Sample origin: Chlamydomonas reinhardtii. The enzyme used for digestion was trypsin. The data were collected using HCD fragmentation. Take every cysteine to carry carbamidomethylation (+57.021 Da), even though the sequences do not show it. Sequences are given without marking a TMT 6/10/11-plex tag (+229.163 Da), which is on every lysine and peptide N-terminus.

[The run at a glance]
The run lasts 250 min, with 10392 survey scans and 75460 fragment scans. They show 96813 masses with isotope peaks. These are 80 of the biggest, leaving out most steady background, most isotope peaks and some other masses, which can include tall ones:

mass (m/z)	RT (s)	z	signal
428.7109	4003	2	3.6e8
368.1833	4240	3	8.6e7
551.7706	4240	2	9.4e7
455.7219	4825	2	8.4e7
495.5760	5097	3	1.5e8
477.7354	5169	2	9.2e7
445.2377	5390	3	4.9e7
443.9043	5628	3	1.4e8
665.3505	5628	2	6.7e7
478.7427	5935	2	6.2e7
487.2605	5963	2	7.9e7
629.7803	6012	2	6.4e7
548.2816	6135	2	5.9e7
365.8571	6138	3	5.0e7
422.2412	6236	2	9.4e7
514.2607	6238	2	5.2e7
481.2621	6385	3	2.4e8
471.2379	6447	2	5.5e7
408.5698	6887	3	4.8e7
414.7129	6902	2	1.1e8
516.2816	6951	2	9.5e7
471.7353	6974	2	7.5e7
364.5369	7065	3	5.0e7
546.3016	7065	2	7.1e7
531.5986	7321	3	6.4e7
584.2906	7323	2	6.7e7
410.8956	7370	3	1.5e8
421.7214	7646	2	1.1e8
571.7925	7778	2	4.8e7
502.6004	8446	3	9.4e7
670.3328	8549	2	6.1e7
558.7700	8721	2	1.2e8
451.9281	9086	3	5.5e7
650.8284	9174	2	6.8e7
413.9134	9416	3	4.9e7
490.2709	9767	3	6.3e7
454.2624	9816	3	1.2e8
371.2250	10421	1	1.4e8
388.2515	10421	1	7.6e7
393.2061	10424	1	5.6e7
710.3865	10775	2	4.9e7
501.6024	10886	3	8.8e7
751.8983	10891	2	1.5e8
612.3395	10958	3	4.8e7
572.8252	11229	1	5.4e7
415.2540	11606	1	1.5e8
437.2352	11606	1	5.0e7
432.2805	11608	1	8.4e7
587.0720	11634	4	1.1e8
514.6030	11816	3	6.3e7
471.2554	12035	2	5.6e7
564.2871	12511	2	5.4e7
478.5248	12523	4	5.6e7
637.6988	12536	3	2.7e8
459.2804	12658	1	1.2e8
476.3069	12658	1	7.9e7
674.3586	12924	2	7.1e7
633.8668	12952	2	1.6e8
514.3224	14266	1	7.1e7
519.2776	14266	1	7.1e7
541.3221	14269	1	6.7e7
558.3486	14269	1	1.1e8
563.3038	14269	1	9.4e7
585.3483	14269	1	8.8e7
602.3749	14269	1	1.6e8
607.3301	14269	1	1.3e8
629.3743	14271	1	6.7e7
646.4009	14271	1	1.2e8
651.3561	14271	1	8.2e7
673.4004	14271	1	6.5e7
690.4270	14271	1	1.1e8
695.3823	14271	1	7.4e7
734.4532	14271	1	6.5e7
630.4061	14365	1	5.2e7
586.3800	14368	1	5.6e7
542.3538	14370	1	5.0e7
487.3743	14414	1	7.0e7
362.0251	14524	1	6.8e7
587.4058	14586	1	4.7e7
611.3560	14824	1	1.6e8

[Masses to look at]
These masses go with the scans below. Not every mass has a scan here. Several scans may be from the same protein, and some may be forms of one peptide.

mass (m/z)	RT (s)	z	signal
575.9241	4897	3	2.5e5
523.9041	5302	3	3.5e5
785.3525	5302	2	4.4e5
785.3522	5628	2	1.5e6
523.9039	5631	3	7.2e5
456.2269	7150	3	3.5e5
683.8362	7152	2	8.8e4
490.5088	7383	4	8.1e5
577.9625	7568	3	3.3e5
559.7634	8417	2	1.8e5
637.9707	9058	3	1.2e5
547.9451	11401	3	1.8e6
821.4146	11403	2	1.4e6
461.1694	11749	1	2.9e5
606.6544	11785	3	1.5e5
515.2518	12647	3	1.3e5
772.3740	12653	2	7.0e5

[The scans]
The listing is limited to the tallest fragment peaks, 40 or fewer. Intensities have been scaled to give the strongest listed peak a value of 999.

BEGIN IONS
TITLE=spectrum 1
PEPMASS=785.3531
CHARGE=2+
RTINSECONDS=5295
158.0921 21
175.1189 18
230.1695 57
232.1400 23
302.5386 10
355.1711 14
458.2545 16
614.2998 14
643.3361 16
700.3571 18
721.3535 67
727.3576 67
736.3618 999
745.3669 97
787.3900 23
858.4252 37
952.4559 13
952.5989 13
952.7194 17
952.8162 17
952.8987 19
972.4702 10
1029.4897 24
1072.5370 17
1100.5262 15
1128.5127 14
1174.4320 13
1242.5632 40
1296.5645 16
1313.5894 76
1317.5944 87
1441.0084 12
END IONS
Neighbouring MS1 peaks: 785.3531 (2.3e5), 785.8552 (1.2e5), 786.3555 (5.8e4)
Annotated peaks: 175.1189 -> y(1) | 232.1400 -> y(2) | 458.2545 -> b(4) | 643.3361 -> b(7) | 700.3571 -> b(8) | 787.3900 -> b(9) | 858.4252 -> b(10) | 972.4702 -> b(12) | 1029.4897 -> b(13) | 1100.5262 -> b(14) | 158.0921 -> y(1)-17 | 614.2998 -> y(8)-98 | 1128.5127 -> y(16)-98 | 1072.5370 -> a(14) | 736.3618 -> precursor-98^2 | 230.1695 -> intact tag
Sequence: GGGGGGAGSAGGGAAS[Phospho]GR
Estimated probability: 99%
Protein: Uncharacterized protein (CHLRE_03g204241v5, A0A2K3DZP0)

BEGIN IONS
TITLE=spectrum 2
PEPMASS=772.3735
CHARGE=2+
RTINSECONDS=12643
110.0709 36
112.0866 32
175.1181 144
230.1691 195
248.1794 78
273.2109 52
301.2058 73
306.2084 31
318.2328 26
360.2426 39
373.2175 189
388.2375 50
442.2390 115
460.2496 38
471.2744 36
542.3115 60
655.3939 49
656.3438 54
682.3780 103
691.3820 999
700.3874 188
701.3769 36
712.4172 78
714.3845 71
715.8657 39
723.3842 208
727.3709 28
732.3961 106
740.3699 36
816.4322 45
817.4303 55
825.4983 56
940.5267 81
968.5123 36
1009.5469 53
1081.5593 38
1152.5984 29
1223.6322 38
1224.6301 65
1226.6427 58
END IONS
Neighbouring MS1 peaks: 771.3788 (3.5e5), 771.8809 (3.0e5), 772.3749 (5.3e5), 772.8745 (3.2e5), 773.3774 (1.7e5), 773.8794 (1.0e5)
Annotated peaks: 175.1181 -> y(1) | 373.2175 -> y(3) | 301.2058 -> b(1) | 388.2375 -> b(2) | 442.2390 -> y(4)-98 | 727.3709 -> y(7)-98 | 471.2744 -> b(3)-64 | 542.3115 -> b(4)-64 | 655.3939 -> b(5)-64 | 701.3769 -> b(5)-18 | 712.4172 -> b(6)-64 | 825.4983 -> b(7)-64 | 940.5267 -> b(8)-64 | 273.2109 -> a(1) | 360.2426 -> a(2) | 723.3842 -> precursor-98^2 | 740.3699 -> precursor-64^2 | 112.0866 -> Imm-R-17 | 230.1691 -> intact tag
Sequence: ASM[Oxidation]ALGIDS[Phospho]PTR
Estimated probability: 98%
Protein: Uncharacterized protein (CHLRE_03g174800v5, A0A2K3DXC2)

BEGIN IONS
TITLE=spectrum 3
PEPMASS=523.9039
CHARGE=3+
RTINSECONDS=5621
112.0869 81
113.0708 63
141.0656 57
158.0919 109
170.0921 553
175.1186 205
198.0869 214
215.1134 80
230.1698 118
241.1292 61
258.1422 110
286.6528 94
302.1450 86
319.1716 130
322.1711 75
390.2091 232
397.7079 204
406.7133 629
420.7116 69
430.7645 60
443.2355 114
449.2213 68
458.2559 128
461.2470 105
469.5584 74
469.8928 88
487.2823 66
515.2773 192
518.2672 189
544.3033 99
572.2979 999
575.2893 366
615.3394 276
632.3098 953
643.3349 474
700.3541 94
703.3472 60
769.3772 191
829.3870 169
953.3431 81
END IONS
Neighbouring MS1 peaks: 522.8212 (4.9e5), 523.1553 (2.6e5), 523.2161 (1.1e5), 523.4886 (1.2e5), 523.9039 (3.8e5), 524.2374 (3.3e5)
Same neutral mass as scan 1, in a different charge state, but 5 min later. A modification may sit on another residue here, which would move the fragments between the two sites. The peaks in common include scan 1's b(4), b(7), b(8) and y(1).
Annotated peaks: 175.1186 -> y(1) | 319.1716 -> y(3) | 390.2091 -> y(4) | 461.2470 -> y(5) | 518.2672 -> y(6) | 575.2893 -> y(7) | 632.3098 -> y(8) | 703.3472 -> y(9) | 458.2559 -> b(4) | 515.2773 -> b(5) | 572.2979 -> b(6) | 643.3349 -> b(7) | 700.3541 -> b(8) | 158.0919 -> y(1)-17 | 215.1134 -> y(2)-17 | 302.1450 -> y(3)-17 | 443.2355 -> y(5)-18 | 829.3870 -> y(11)-98 | 769.3772 -> b(9)-98 | 487.2823 -> a(5) | 544.3033 -> a(6) | 615.3394 -> a(7) | 112.0869 -> Imm-R-17 | 230.1698 -> intact tag
Sequence: GGGGGGAGS[Phospho]AGGGAASGR
Estimated probability: 99%
Protein: Uncharacterized protein (CHLRE_03g204241v5, A0A2K3DZP0)

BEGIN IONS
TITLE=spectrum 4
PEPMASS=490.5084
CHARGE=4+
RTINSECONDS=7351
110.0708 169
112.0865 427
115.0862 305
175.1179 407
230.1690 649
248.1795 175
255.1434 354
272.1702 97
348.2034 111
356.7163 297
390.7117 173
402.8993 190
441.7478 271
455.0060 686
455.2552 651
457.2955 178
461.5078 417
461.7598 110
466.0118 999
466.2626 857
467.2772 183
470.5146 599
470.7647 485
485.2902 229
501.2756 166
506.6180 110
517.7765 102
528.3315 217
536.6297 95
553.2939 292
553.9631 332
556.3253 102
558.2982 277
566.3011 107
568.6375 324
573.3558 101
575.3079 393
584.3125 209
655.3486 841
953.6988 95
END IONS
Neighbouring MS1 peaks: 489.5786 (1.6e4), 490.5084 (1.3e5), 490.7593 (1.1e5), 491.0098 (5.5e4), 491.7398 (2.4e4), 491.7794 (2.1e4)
Annotated peaks: -
Sequence: unidentified

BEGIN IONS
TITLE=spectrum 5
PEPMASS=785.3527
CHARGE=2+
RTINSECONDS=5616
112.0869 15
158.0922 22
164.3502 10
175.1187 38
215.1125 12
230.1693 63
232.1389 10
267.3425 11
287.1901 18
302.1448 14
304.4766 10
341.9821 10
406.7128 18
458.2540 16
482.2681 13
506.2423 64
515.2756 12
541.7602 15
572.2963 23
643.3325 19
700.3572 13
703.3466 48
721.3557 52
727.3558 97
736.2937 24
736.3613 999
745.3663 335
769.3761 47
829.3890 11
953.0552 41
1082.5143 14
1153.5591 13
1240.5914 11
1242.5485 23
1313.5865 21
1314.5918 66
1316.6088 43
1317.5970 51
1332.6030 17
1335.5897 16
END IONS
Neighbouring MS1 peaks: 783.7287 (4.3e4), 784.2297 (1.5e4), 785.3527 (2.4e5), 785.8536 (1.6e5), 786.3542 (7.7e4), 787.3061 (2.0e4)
The same precursor as scan 1, but 5 min later. A modification may sit on another residue here, which would move the fragments between the two sites. Recurring here: that scan's b(4), b(7), b(8), y(1) and y(2).
Annotated peaks: 175.1187 -> y(1) | 232.1389 -> y(2) | 703.3466 -> y(9) | 287.1901 -> b(1) | 458.2540 -> b(4) | 515.2756 -> b(5) | 572.2963 -> b(6) | 643.3325 -> b(7) | 700.3572 -> b(8) | 158.0922 -> y(1)-17 | 215.1125 -> y(2)-17 | 302.1448 -> y(3)-17 | 829.3890 -> y(11)-98 | 769.3761 -> b(9)-98 | 1082.5143 -> b(14)-98 | 1153.5591 -> b(15)-98 | 1240.5914 -> b(16)-98 | 736.3613 -> precursor-98^2 | 112.0869 -> Imm-R-17 | 230.1693 -> intact tag
Sequence: GGGGGGAGS[Phospho]AGGGAASGR
Estimated probability: 99%
Protein: Uncharacterized protein (CHLRE_03g204241v5, A0A2K3DZP0)

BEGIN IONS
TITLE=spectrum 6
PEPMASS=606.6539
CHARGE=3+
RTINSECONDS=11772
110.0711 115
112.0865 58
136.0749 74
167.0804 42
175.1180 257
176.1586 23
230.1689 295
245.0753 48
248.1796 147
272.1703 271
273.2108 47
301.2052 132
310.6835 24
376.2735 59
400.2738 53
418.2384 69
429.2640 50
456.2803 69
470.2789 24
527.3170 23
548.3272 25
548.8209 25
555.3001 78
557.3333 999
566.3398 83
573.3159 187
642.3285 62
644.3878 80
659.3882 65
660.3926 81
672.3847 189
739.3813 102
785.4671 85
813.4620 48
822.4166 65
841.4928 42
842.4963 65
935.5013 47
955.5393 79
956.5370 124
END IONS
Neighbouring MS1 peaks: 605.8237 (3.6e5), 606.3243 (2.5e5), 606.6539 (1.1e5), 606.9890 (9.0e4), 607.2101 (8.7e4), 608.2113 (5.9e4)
Annotated peaks: 175.1180 -> y(1) | 418.2384 -> y(4) | 555.3001 -> y(5) | 642.3285 -> y(6) | 739.3813 -> y(7) | 301.2052 -> b(1) | 429.2640 -> b(2) | 573.3159 -> b(4) | 672.3847 -> b(5) | 785.4671 -> b(6) | 822.4166 -> b(14)^2 | 935.5013 -> y(9)-98 | 273.2108 -> a(1) | 644.3878 -> a(5) | 110.0711 -> Imm-H | 112.0865 -> Imm-R-17 | 230.1689 -> intact tag
Sequence: AQGSVLLT[Phospho]PSHATAR
Estimated probability: 99%
Protein: Uncharacterized protein (CHLRE_03g174800v5, A0A2K3DXC2)

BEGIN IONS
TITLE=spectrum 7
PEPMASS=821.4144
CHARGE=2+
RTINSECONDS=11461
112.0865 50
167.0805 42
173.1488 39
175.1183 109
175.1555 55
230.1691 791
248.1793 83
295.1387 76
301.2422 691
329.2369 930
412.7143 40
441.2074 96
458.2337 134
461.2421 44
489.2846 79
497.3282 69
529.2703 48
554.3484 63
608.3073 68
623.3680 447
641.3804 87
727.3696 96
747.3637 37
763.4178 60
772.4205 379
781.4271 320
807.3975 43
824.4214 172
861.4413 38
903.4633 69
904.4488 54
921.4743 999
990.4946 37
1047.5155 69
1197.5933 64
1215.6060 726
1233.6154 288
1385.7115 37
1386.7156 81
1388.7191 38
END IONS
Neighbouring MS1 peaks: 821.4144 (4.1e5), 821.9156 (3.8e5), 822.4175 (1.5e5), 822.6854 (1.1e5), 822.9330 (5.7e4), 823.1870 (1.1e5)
Annotated peaks: 175.1183 -> y(1) | 458.2337 -> y(4) | 529.2703 -> y(5) | 727.3696 -> y(7) | 824.4214 -> y(8) | 412.7143 -> y(8)^2 | 921.4743 -> y(9) | 461.2421 -> y(9)^2 | 329.2369 -> b(1) | 497.3282 -> b(3) | 554.3484 -> b(4) | 441.2074 -> y(4)-17 | 807.3975 -> y(8)-17 | 903.4633 -> y(9)-18 | 904.4488 -> y(9)-17 | 990.4946 -> y(10)-98 | 1047.5155 -> y(11)-98 | 1215.6060 -> y(13)-98 | 608.3073 -> y(13)-98^2 | 623.3680 -> b(5)-98 | 301.2422 -> a(1) | 772.4205 -> precursor-98^2 | 112.0865 -> Imm-R-17 | 230.1691 -> intact tag
Sequence: VPAGS[Phospho]PPPTAPGER
Estimated probability: 99%
Protein: Uncharacterized protein (CHLRE_03g174800v5, A0A2K3DXC2)

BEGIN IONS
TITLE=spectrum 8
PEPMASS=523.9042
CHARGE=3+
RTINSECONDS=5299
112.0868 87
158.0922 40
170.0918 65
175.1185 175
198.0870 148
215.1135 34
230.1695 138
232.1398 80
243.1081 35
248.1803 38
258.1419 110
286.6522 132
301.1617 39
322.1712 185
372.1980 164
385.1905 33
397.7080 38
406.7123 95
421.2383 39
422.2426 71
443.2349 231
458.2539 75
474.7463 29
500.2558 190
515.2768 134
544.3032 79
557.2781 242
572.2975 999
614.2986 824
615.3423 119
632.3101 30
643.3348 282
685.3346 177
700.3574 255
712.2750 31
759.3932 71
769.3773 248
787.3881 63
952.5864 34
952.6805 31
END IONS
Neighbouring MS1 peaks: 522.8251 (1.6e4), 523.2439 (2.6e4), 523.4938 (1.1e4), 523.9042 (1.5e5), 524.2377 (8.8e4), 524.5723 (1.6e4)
The same neutral mass as scan 5, at another charge, but 5 min earlier. A modification may sit on another residue here, which would move the fragments between the two sites. Recurring here: scan 5's b(4), b(5), b(6), b(7), b(8), y(1) and y(2).
Annotated peaks: 175.1185 -> y(1) | 232.1398 -> y(2) | 712.2750 -> y(8) | 458.2539 -> b(4) | 515.2768 -> b(5) | 572.2975 -> b(6) | 643.3348 -> b(7) | 700.3574 -> b(8) | 787.3881 -> b(9) | 158.0922 -> y(1)-17 | 215.1135 -> y(2)-17 | 301.1617 -> y(3)-98 | 372.1980 -> y(4)-98 | 443.2349 -> y(5)-98 | 500.2558 -> y(6)-98 | 557.2781 -> y(7)-98 | 614.2986 -> y(8)-98 | 685.3346 -> y(9)-98 | 769.3773 -> b(9)-18 | 544.3032 -> a(6) | 615.3423 -> a(7) | 759.3932 -> a(9) | 243.1081 -> int(GGGA) | 112.0868 -> Imm-R-17 | 230.1695 -> intact tag
Sequence: GGGGGGAGSAGGGAAS[Phospho]GR
Estimated probability: 99%
Protein: Uncharacterized protein (CHLRE_03g204241v5, A0A2K3DZP0)

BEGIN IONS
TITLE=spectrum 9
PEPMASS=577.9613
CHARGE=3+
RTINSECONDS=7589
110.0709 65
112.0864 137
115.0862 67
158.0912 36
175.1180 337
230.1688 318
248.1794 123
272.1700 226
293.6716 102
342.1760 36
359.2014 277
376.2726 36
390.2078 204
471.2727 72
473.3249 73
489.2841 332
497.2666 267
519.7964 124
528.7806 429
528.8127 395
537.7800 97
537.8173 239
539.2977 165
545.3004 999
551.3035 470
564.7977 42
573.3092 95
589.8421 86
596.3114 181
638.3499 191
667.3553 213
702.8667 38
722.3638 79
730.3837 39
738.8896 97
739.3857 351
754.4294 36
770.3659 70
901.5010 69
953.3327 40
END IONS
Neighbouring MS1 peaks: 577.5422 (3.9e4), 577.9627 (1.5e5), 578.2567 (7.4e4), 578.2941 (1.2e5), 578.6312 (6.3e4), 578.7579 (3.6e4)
Annotated peaks: 175.1180 -> y(1) | 359.2014 -> y(3) | 489.2841 -> b(3) | 754.4294 -> b(6) | 519.7964 -> b(9)^2 | 158.0912 -> y(1)-17 | 342.1760 -> y(3)-17 | 596.3114 -> y(6)-98 | 573.3092 -> y(12)-98^2 | 667.3553 -> y(14)-98^2 | 471.2727 -> b(3)-18 | 638.3499 -> b(12)-98^2 | 545.3004 -> precursor-98^3 | 112.0864 -> Imm-R-17 | 230.1688 -> intact tag
Sequence: ATSPPAAGRPAS[Phospho]PSR
Estimated probability: 90%
Protein: Uncharacterized protein (CHLRE_03g204241v5, A0A2K3DZP0)

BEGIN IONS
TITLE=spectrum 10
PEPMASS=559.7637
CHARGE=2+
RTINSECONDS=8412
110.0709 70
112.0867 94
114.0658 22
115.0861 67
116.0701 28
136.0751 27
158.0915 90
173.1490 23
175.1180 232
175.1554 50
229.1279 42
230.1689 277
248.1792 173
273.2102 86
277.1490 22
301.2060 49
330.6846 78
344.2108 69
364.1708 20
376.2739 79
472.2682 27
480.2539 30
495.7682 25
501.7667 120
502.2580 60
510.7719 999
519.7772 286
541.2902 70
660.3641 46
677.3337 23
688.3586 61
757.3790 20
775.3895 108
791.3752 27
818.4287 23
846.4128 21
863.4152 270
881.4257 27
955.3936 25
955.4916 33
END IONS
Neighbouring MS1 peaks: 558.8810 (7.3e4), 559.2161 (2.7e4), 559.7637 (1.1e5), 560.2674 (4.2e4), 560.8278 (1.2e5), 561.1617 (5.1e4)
Annotated peaks: 175.1180 -> y(1) | 480.2539 -> y(4) | 344.2108 -> b(1) | 472.2682 -> b(2) | 158.0915 -> y(1)-17 | 229.1279 -> y(2)-17 | 677.3337 -> y(6)-98 | 541.2902 -> b(3)-98 | 688.3586 -> b(4)-98 | 775.3895 -> b(5)-98 | 510.7719 -> precursor-98^2 | 112.0867 -> Imm-R-17 | 230.1689 -> intact tag
Sequence: NQS[Phospho]FSAR
Estimated probability: 99%
Protein: UspA domain-containing protein (CHLRE_10g449700v5, A0A2K3DB40)

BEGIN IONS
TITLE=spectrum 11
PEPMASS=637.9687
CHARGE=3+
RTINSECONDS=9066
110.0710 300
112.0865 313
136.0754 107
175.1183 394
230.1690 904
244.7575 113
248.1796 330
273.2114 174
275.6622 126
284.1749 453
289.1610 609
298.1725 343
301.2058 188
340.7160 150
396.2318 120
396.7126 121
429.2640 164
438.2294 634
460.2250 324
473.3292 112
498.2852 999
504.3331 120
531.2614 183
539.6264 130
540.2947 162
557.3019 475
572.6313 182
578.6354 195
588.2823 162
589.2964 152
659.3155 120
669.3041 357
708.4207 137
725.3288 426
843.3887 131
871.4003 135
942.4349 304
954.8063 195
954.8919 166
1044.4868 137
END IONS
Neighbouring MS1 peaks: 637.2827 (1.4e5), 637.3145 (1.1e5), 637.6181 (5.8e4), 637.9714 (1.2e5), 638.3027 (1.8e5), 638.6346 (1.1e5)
Annotated peaks: -
Sequence: no peptide assigned

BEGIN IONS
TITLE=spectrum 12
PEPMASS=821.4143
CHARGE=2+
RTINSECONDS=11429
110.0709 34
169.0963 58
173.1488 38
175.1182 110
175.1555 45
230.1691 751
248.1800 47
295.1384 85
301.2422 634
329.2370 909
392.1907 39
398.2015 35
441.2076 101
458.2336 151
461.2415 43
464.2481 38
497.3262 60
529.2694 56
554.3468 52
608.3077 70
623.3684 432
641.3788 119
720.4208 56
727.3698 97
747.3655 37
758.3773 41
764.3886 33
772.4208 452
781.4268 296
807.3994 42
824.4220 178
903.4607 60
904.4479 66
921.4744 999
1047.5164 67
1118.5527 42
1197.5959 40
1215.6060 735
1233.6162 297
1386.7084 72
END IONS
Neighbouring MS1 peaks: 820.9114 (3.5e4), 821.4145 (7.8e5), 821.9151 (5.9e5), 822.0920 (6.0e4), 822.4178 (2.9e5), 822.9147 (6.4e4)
Same precursor as scan 7. The peaks in common include scan 7's b(4), y(1), y(4), y(5), y(7), y(8), y(9) and y(9)^2.
Annotated peaks: 175.1182 -> y(1) | 458.2336 -> y(4) | 529.2694 -> y(5) | 727.3698 -> y(7) | 824.4220 -> y(8) | 921.4744 -> y(9) | 461.2415 -> y(9)^2 | 329.2370 -> b(1) | 497.3262 -> b(3) | 554.3468 -> b(4) | 441.2076 -> y(4)-17 | 807.3994 -> y(8)-17 | 903.4607 -> y(9)-18 | 904.4479 -> y(9)-17 | 1047.5164 -> y(11)-98 | 1118.5527 -> y(12)-98 | 1215.6060 -> y(13)-98 | 608.3077 -> y(13)-98^2 | 623.3684 -> b(5)-98 | 720.4208 -> b(6)-98 | 301.2422 -> a(1) | 772.4208 -> precursor-98^2 | 169.0963 -> int(PA) | 464.2481 -> int(PPPTA) | 230.1691 -> intact tag
Sequence: VPAGS[Phospho]PPPTAPGER
Estimated probability: 99%
Protein: Uncharacterized protein (CHLRE_03g174800v5, A0A2K3DXC2)

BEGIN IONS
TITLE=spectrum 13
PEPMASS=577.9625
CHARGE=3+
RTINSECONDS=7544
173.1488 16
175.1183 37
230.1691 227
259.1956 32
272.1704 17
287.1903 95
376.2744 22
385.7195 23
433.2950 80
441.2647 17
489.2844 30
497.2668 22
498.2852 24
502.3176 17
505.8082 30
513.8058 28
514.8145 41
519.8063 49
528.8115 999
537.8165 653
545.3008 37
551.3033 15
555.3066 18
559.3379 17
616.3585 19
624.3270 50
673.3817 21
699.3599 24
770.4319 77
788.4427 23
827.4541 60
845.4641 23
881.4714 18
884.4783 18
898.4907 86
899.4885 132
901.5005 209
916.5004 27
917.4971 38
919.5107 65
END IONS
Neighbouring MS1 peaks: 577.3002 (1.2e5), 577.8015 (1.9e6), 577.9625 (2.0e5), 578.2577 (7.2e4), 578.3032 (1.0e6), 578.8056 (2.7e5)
Annotated peaks: 175.1183 -> y(1) | 770.4319 -> y(7) | 385.7195 -> y(7)^2 | 827.4541 -> y(8) | 898.4907 -> y(9) | 881.4714 -> y(9)-17
Sequence: ATS[Phospho]PPAAGRPASPSR
Estimated probability: 70%
Also possible: AT[Phospho]SPPAAGRPASPSR (15%)
Localization is not certain.
Protein: Uncharacterized protein (CHLRE_03g204241v5, A0A2K3DZP0)

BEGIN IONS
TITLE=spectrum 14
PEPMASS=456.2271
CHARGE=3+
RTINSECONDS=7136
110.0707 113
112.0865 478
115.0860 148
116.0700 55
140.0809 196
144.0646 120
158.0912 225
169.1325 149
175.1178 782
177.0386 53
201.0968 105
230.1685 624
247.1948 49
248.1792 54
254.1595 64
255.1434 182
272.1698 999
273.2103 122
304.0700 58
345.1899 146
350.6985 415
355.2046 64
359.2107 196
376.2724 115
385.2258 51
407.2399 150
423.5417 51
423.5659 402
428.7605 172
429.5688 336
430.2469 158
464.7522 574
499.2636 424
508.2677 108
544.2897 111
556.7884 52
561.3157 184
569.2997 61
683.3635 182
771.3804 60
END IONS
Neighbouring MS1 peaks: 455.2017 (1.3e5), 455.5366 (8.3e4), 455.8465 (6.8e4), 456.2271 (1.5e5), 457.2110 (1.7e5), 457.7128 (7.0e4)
Annotated peaks: 175.1178 -> y(1) | 272.1698 -> y(2) | 359.2107 -> b(1) | 430.2469 -> b(2) | 544.2897 -> b(3) | 350.6985 -> b(4)^2 | 407.2399 -> b(5)^2 | 464.7522 -> b(6)^2 | 158.0912 -> y(1)-17 | 254.1595 -> y(2)-18 | 255.1434 -> y(2)-17 | 569.2997 -> y(5)-98 | 683.3635 -> b(4)-17 | 499.2636 -> b(7)-98^2 | 423.5659 -> precursor-98^3 | 112.0865 -> Imm-R-17 | 230.1685 -> intact tag
Sequence: EANRLDS[Phospho]PR
Estimated probability: 99%
Protein: UspA domain-containing protein (CHLRE_10g449700v5, A0A2K3DB40)

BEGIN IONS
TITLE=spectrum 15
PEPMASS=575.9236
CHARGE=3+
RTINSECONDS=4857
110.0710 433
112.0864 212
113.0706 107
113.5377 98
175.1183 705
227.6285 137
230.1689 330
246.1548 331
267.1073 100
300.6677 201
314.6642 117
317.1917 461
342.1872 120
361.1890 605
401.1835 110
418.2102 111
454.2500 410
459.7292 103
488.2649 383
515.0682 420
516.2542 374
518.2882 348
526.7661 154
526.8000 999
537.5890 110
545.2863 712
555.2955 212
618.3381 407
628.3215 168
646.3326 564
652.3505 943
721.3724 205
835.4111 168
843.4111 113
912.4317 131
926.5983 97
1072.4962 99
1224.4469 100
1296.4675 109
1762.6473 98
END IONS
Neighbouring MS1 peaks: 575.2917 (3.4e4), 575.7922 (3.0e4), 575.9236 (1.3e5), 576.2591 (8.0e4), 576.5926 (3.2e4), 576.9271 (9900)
Annotated peaks: 175.1183 -> y(1) | 246.1548 -> y(2) | 317.1917 -> y(3) | 454.2500 -> y(4) | 227.6285 -> y(4)^2 | 555.2955 -> y(5) | 652.3505 -> y(6) | 488.2649 -> b(4) | 545.2863 -> b(5) | 646.3326 -> b(6) | 721.3724 -> y(7)-98 | 361.1890 -> y(7)-98^2 | 835.4111 -> y(8)-98 | 418.2102 -> y(8)-98^2 | 628.3215 -> b(6)-18 | 843.4111 -> b(8)-64 | 618.3381 -> a(6) | 110.0710 -> Imm-H | 112.0864 -> Imm-R-17 | 230.1689 -> intact tag
Sequence: SGGGGTM[Oxidation]NS[Phospho]PTHAAR
Estimated probability: 99%
Protein: Uncharacterized protein (CHLRE_03g174800v5, A0A2K3DXC2)

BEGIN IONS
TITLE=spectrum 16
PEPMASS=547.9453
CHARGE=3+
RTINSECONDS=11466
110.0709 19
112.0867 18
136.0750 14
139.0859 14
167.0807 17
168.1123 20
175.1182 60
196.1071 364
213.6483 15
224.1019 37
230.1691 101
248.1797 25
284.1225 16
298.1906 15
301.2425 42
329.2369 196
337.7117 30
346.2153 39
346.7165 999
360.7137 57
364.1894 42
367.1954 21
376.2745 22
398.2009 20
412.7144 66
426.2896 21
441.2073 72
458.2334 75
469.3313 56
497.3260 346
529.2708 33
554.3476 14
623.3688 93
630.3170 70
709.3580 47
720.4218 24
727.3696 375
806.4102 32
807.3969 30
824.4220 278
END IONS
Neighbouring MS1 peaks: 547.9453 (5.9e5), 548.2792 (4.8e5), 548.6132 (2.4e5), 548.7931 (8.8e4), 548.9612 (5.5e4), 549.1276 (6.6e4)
The same neutral mass as scan 12, in a different charge state. Shared peaks include that scan's b(1), b(3), b(4), y(1), y(4), y(5), y(7) and y(8).
Annotated peaks: 175.1182 -> y(1) | 458.2334 -> y(4) | 529.2708 -> y(5) | 630.3170 -> y(6) | 727.3696 -> y(7) | 364.1894 -> y(7)^2 | 824.4220 -> y(8) | 412.7144 -> y(8)^2 | 329.2369 -> b(1) | 426.2896 -> b(2) | 497.3260 -> b(3) | 554.3476 -> b(4) | 441.2073 -> y(4)-17 | 709.3580 -> y(7)-18 | 806.4102 -> y(8)-18 | 807.3969 -> y(8)-17 | 623.3688 -> b(5)-98 | 720.4218 -> b(6)-98 | 301.2425 -> a(1) | 469.3313 -> a(3) | 284.1225 -> int(PGE) | 367.1954 -> int(PPTA) | 112.0867 -> Imm-R-17 | 230.1691 -> intact tag
Sequence: VPAGS[Phospho]PPPTAPGER
Estimated probability: 99%
Protein: Uncharacterized protein (CHLRE_03g174800v5, A0A2K3DXC2)

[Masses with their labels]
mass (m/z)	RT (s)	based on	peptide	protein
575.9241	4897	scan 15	SGGGGTM[Oxidation]NS[Phospho]PTHAAR	Uncharacterized protein (A0A2K3DXC2)
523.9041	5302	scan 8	GGGGGGAGSAGGGAAS[Phospho]GR	Uncharacterized protein (A0A2K3DZP0)
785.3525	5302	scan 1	GGGGGGAGSAGGGAAS[Phospho]GR	Uncharacterized protein (A0A2K3DZP0)
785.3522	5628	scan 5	GGGGGGAGS[Phospho]AGGGAASGR	Uncharacterized protein (A0A2K3DZP0)
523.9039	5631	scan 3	GGGGGGAGS[Phospho]AGGGAASGR	Uncharacterized protein (A0A2K3DZP0)
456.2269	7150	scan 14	EANRLDS[Phospho]PR	UspA domain-containing protein (A0A2K3DB40)
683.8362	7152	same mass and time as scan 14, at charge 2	EANRLDS[Phospho]PR	UspA domain-containing protein (A0A2K3DB40)
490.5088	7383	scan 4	unknown	-
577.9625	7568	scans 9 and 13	ATSPPAAGRPAS[Phospho]PSR	Uncharacterized protein (A0A2K3DZP0)
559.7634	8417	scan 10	NQS[Phospho]FSAR	UspA domain-containing protein (A0A2K3DB40)
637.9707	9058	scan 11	unknown	-
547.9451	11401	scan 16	VPAGS[Phospho]PPPTAPGER	Uncharacterized protein (A0A2K3DXC2)
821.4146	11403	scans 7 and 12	VPAGS[Phospho]PPPTAPGER	Uncharacterized protein (A0A2K3DXC2)
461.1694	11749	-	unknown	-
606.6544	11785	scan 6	AQGSVLLT[Phospho]PSHATAR	Uncharacterized protein (A0A2K3DXC2)
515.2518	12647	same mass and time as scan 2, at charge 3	ASM[Oxidation]ALGIDS[Phospho]PTR	Uncharacterized protein (A0A2K3DXC2)
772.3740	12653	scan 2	ASM[Oxidation]ALGIDS[Phospho]PTR	Uncharacterized protein (A0A2K3DXC2)

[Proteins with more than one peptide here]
- Scans 1, 3, 5, 8, 9 and 13: 2 peptides of Uncharacterized protein (CHLRE_03g204241v5, A0A2K3DZP0). These scans cover residues 326-343 and 608-622 of its 854 residues.
- Scans 2, 6, 7, 12, 15 and 16: 4 peptides of Uncharacterized protein (CHLRE_03g174800v5, A0A2K3DXC2). These scans cover residues 305-334, 624-635 and 669-682 of its 887 residues.
- Scans 10 and 14: 2 peptides of UspA domain-containing protein (CHLRE_10g449700v5, A0A2K3DB40). These scans cover residues 37-43 and 618-626 of its 1735 residues.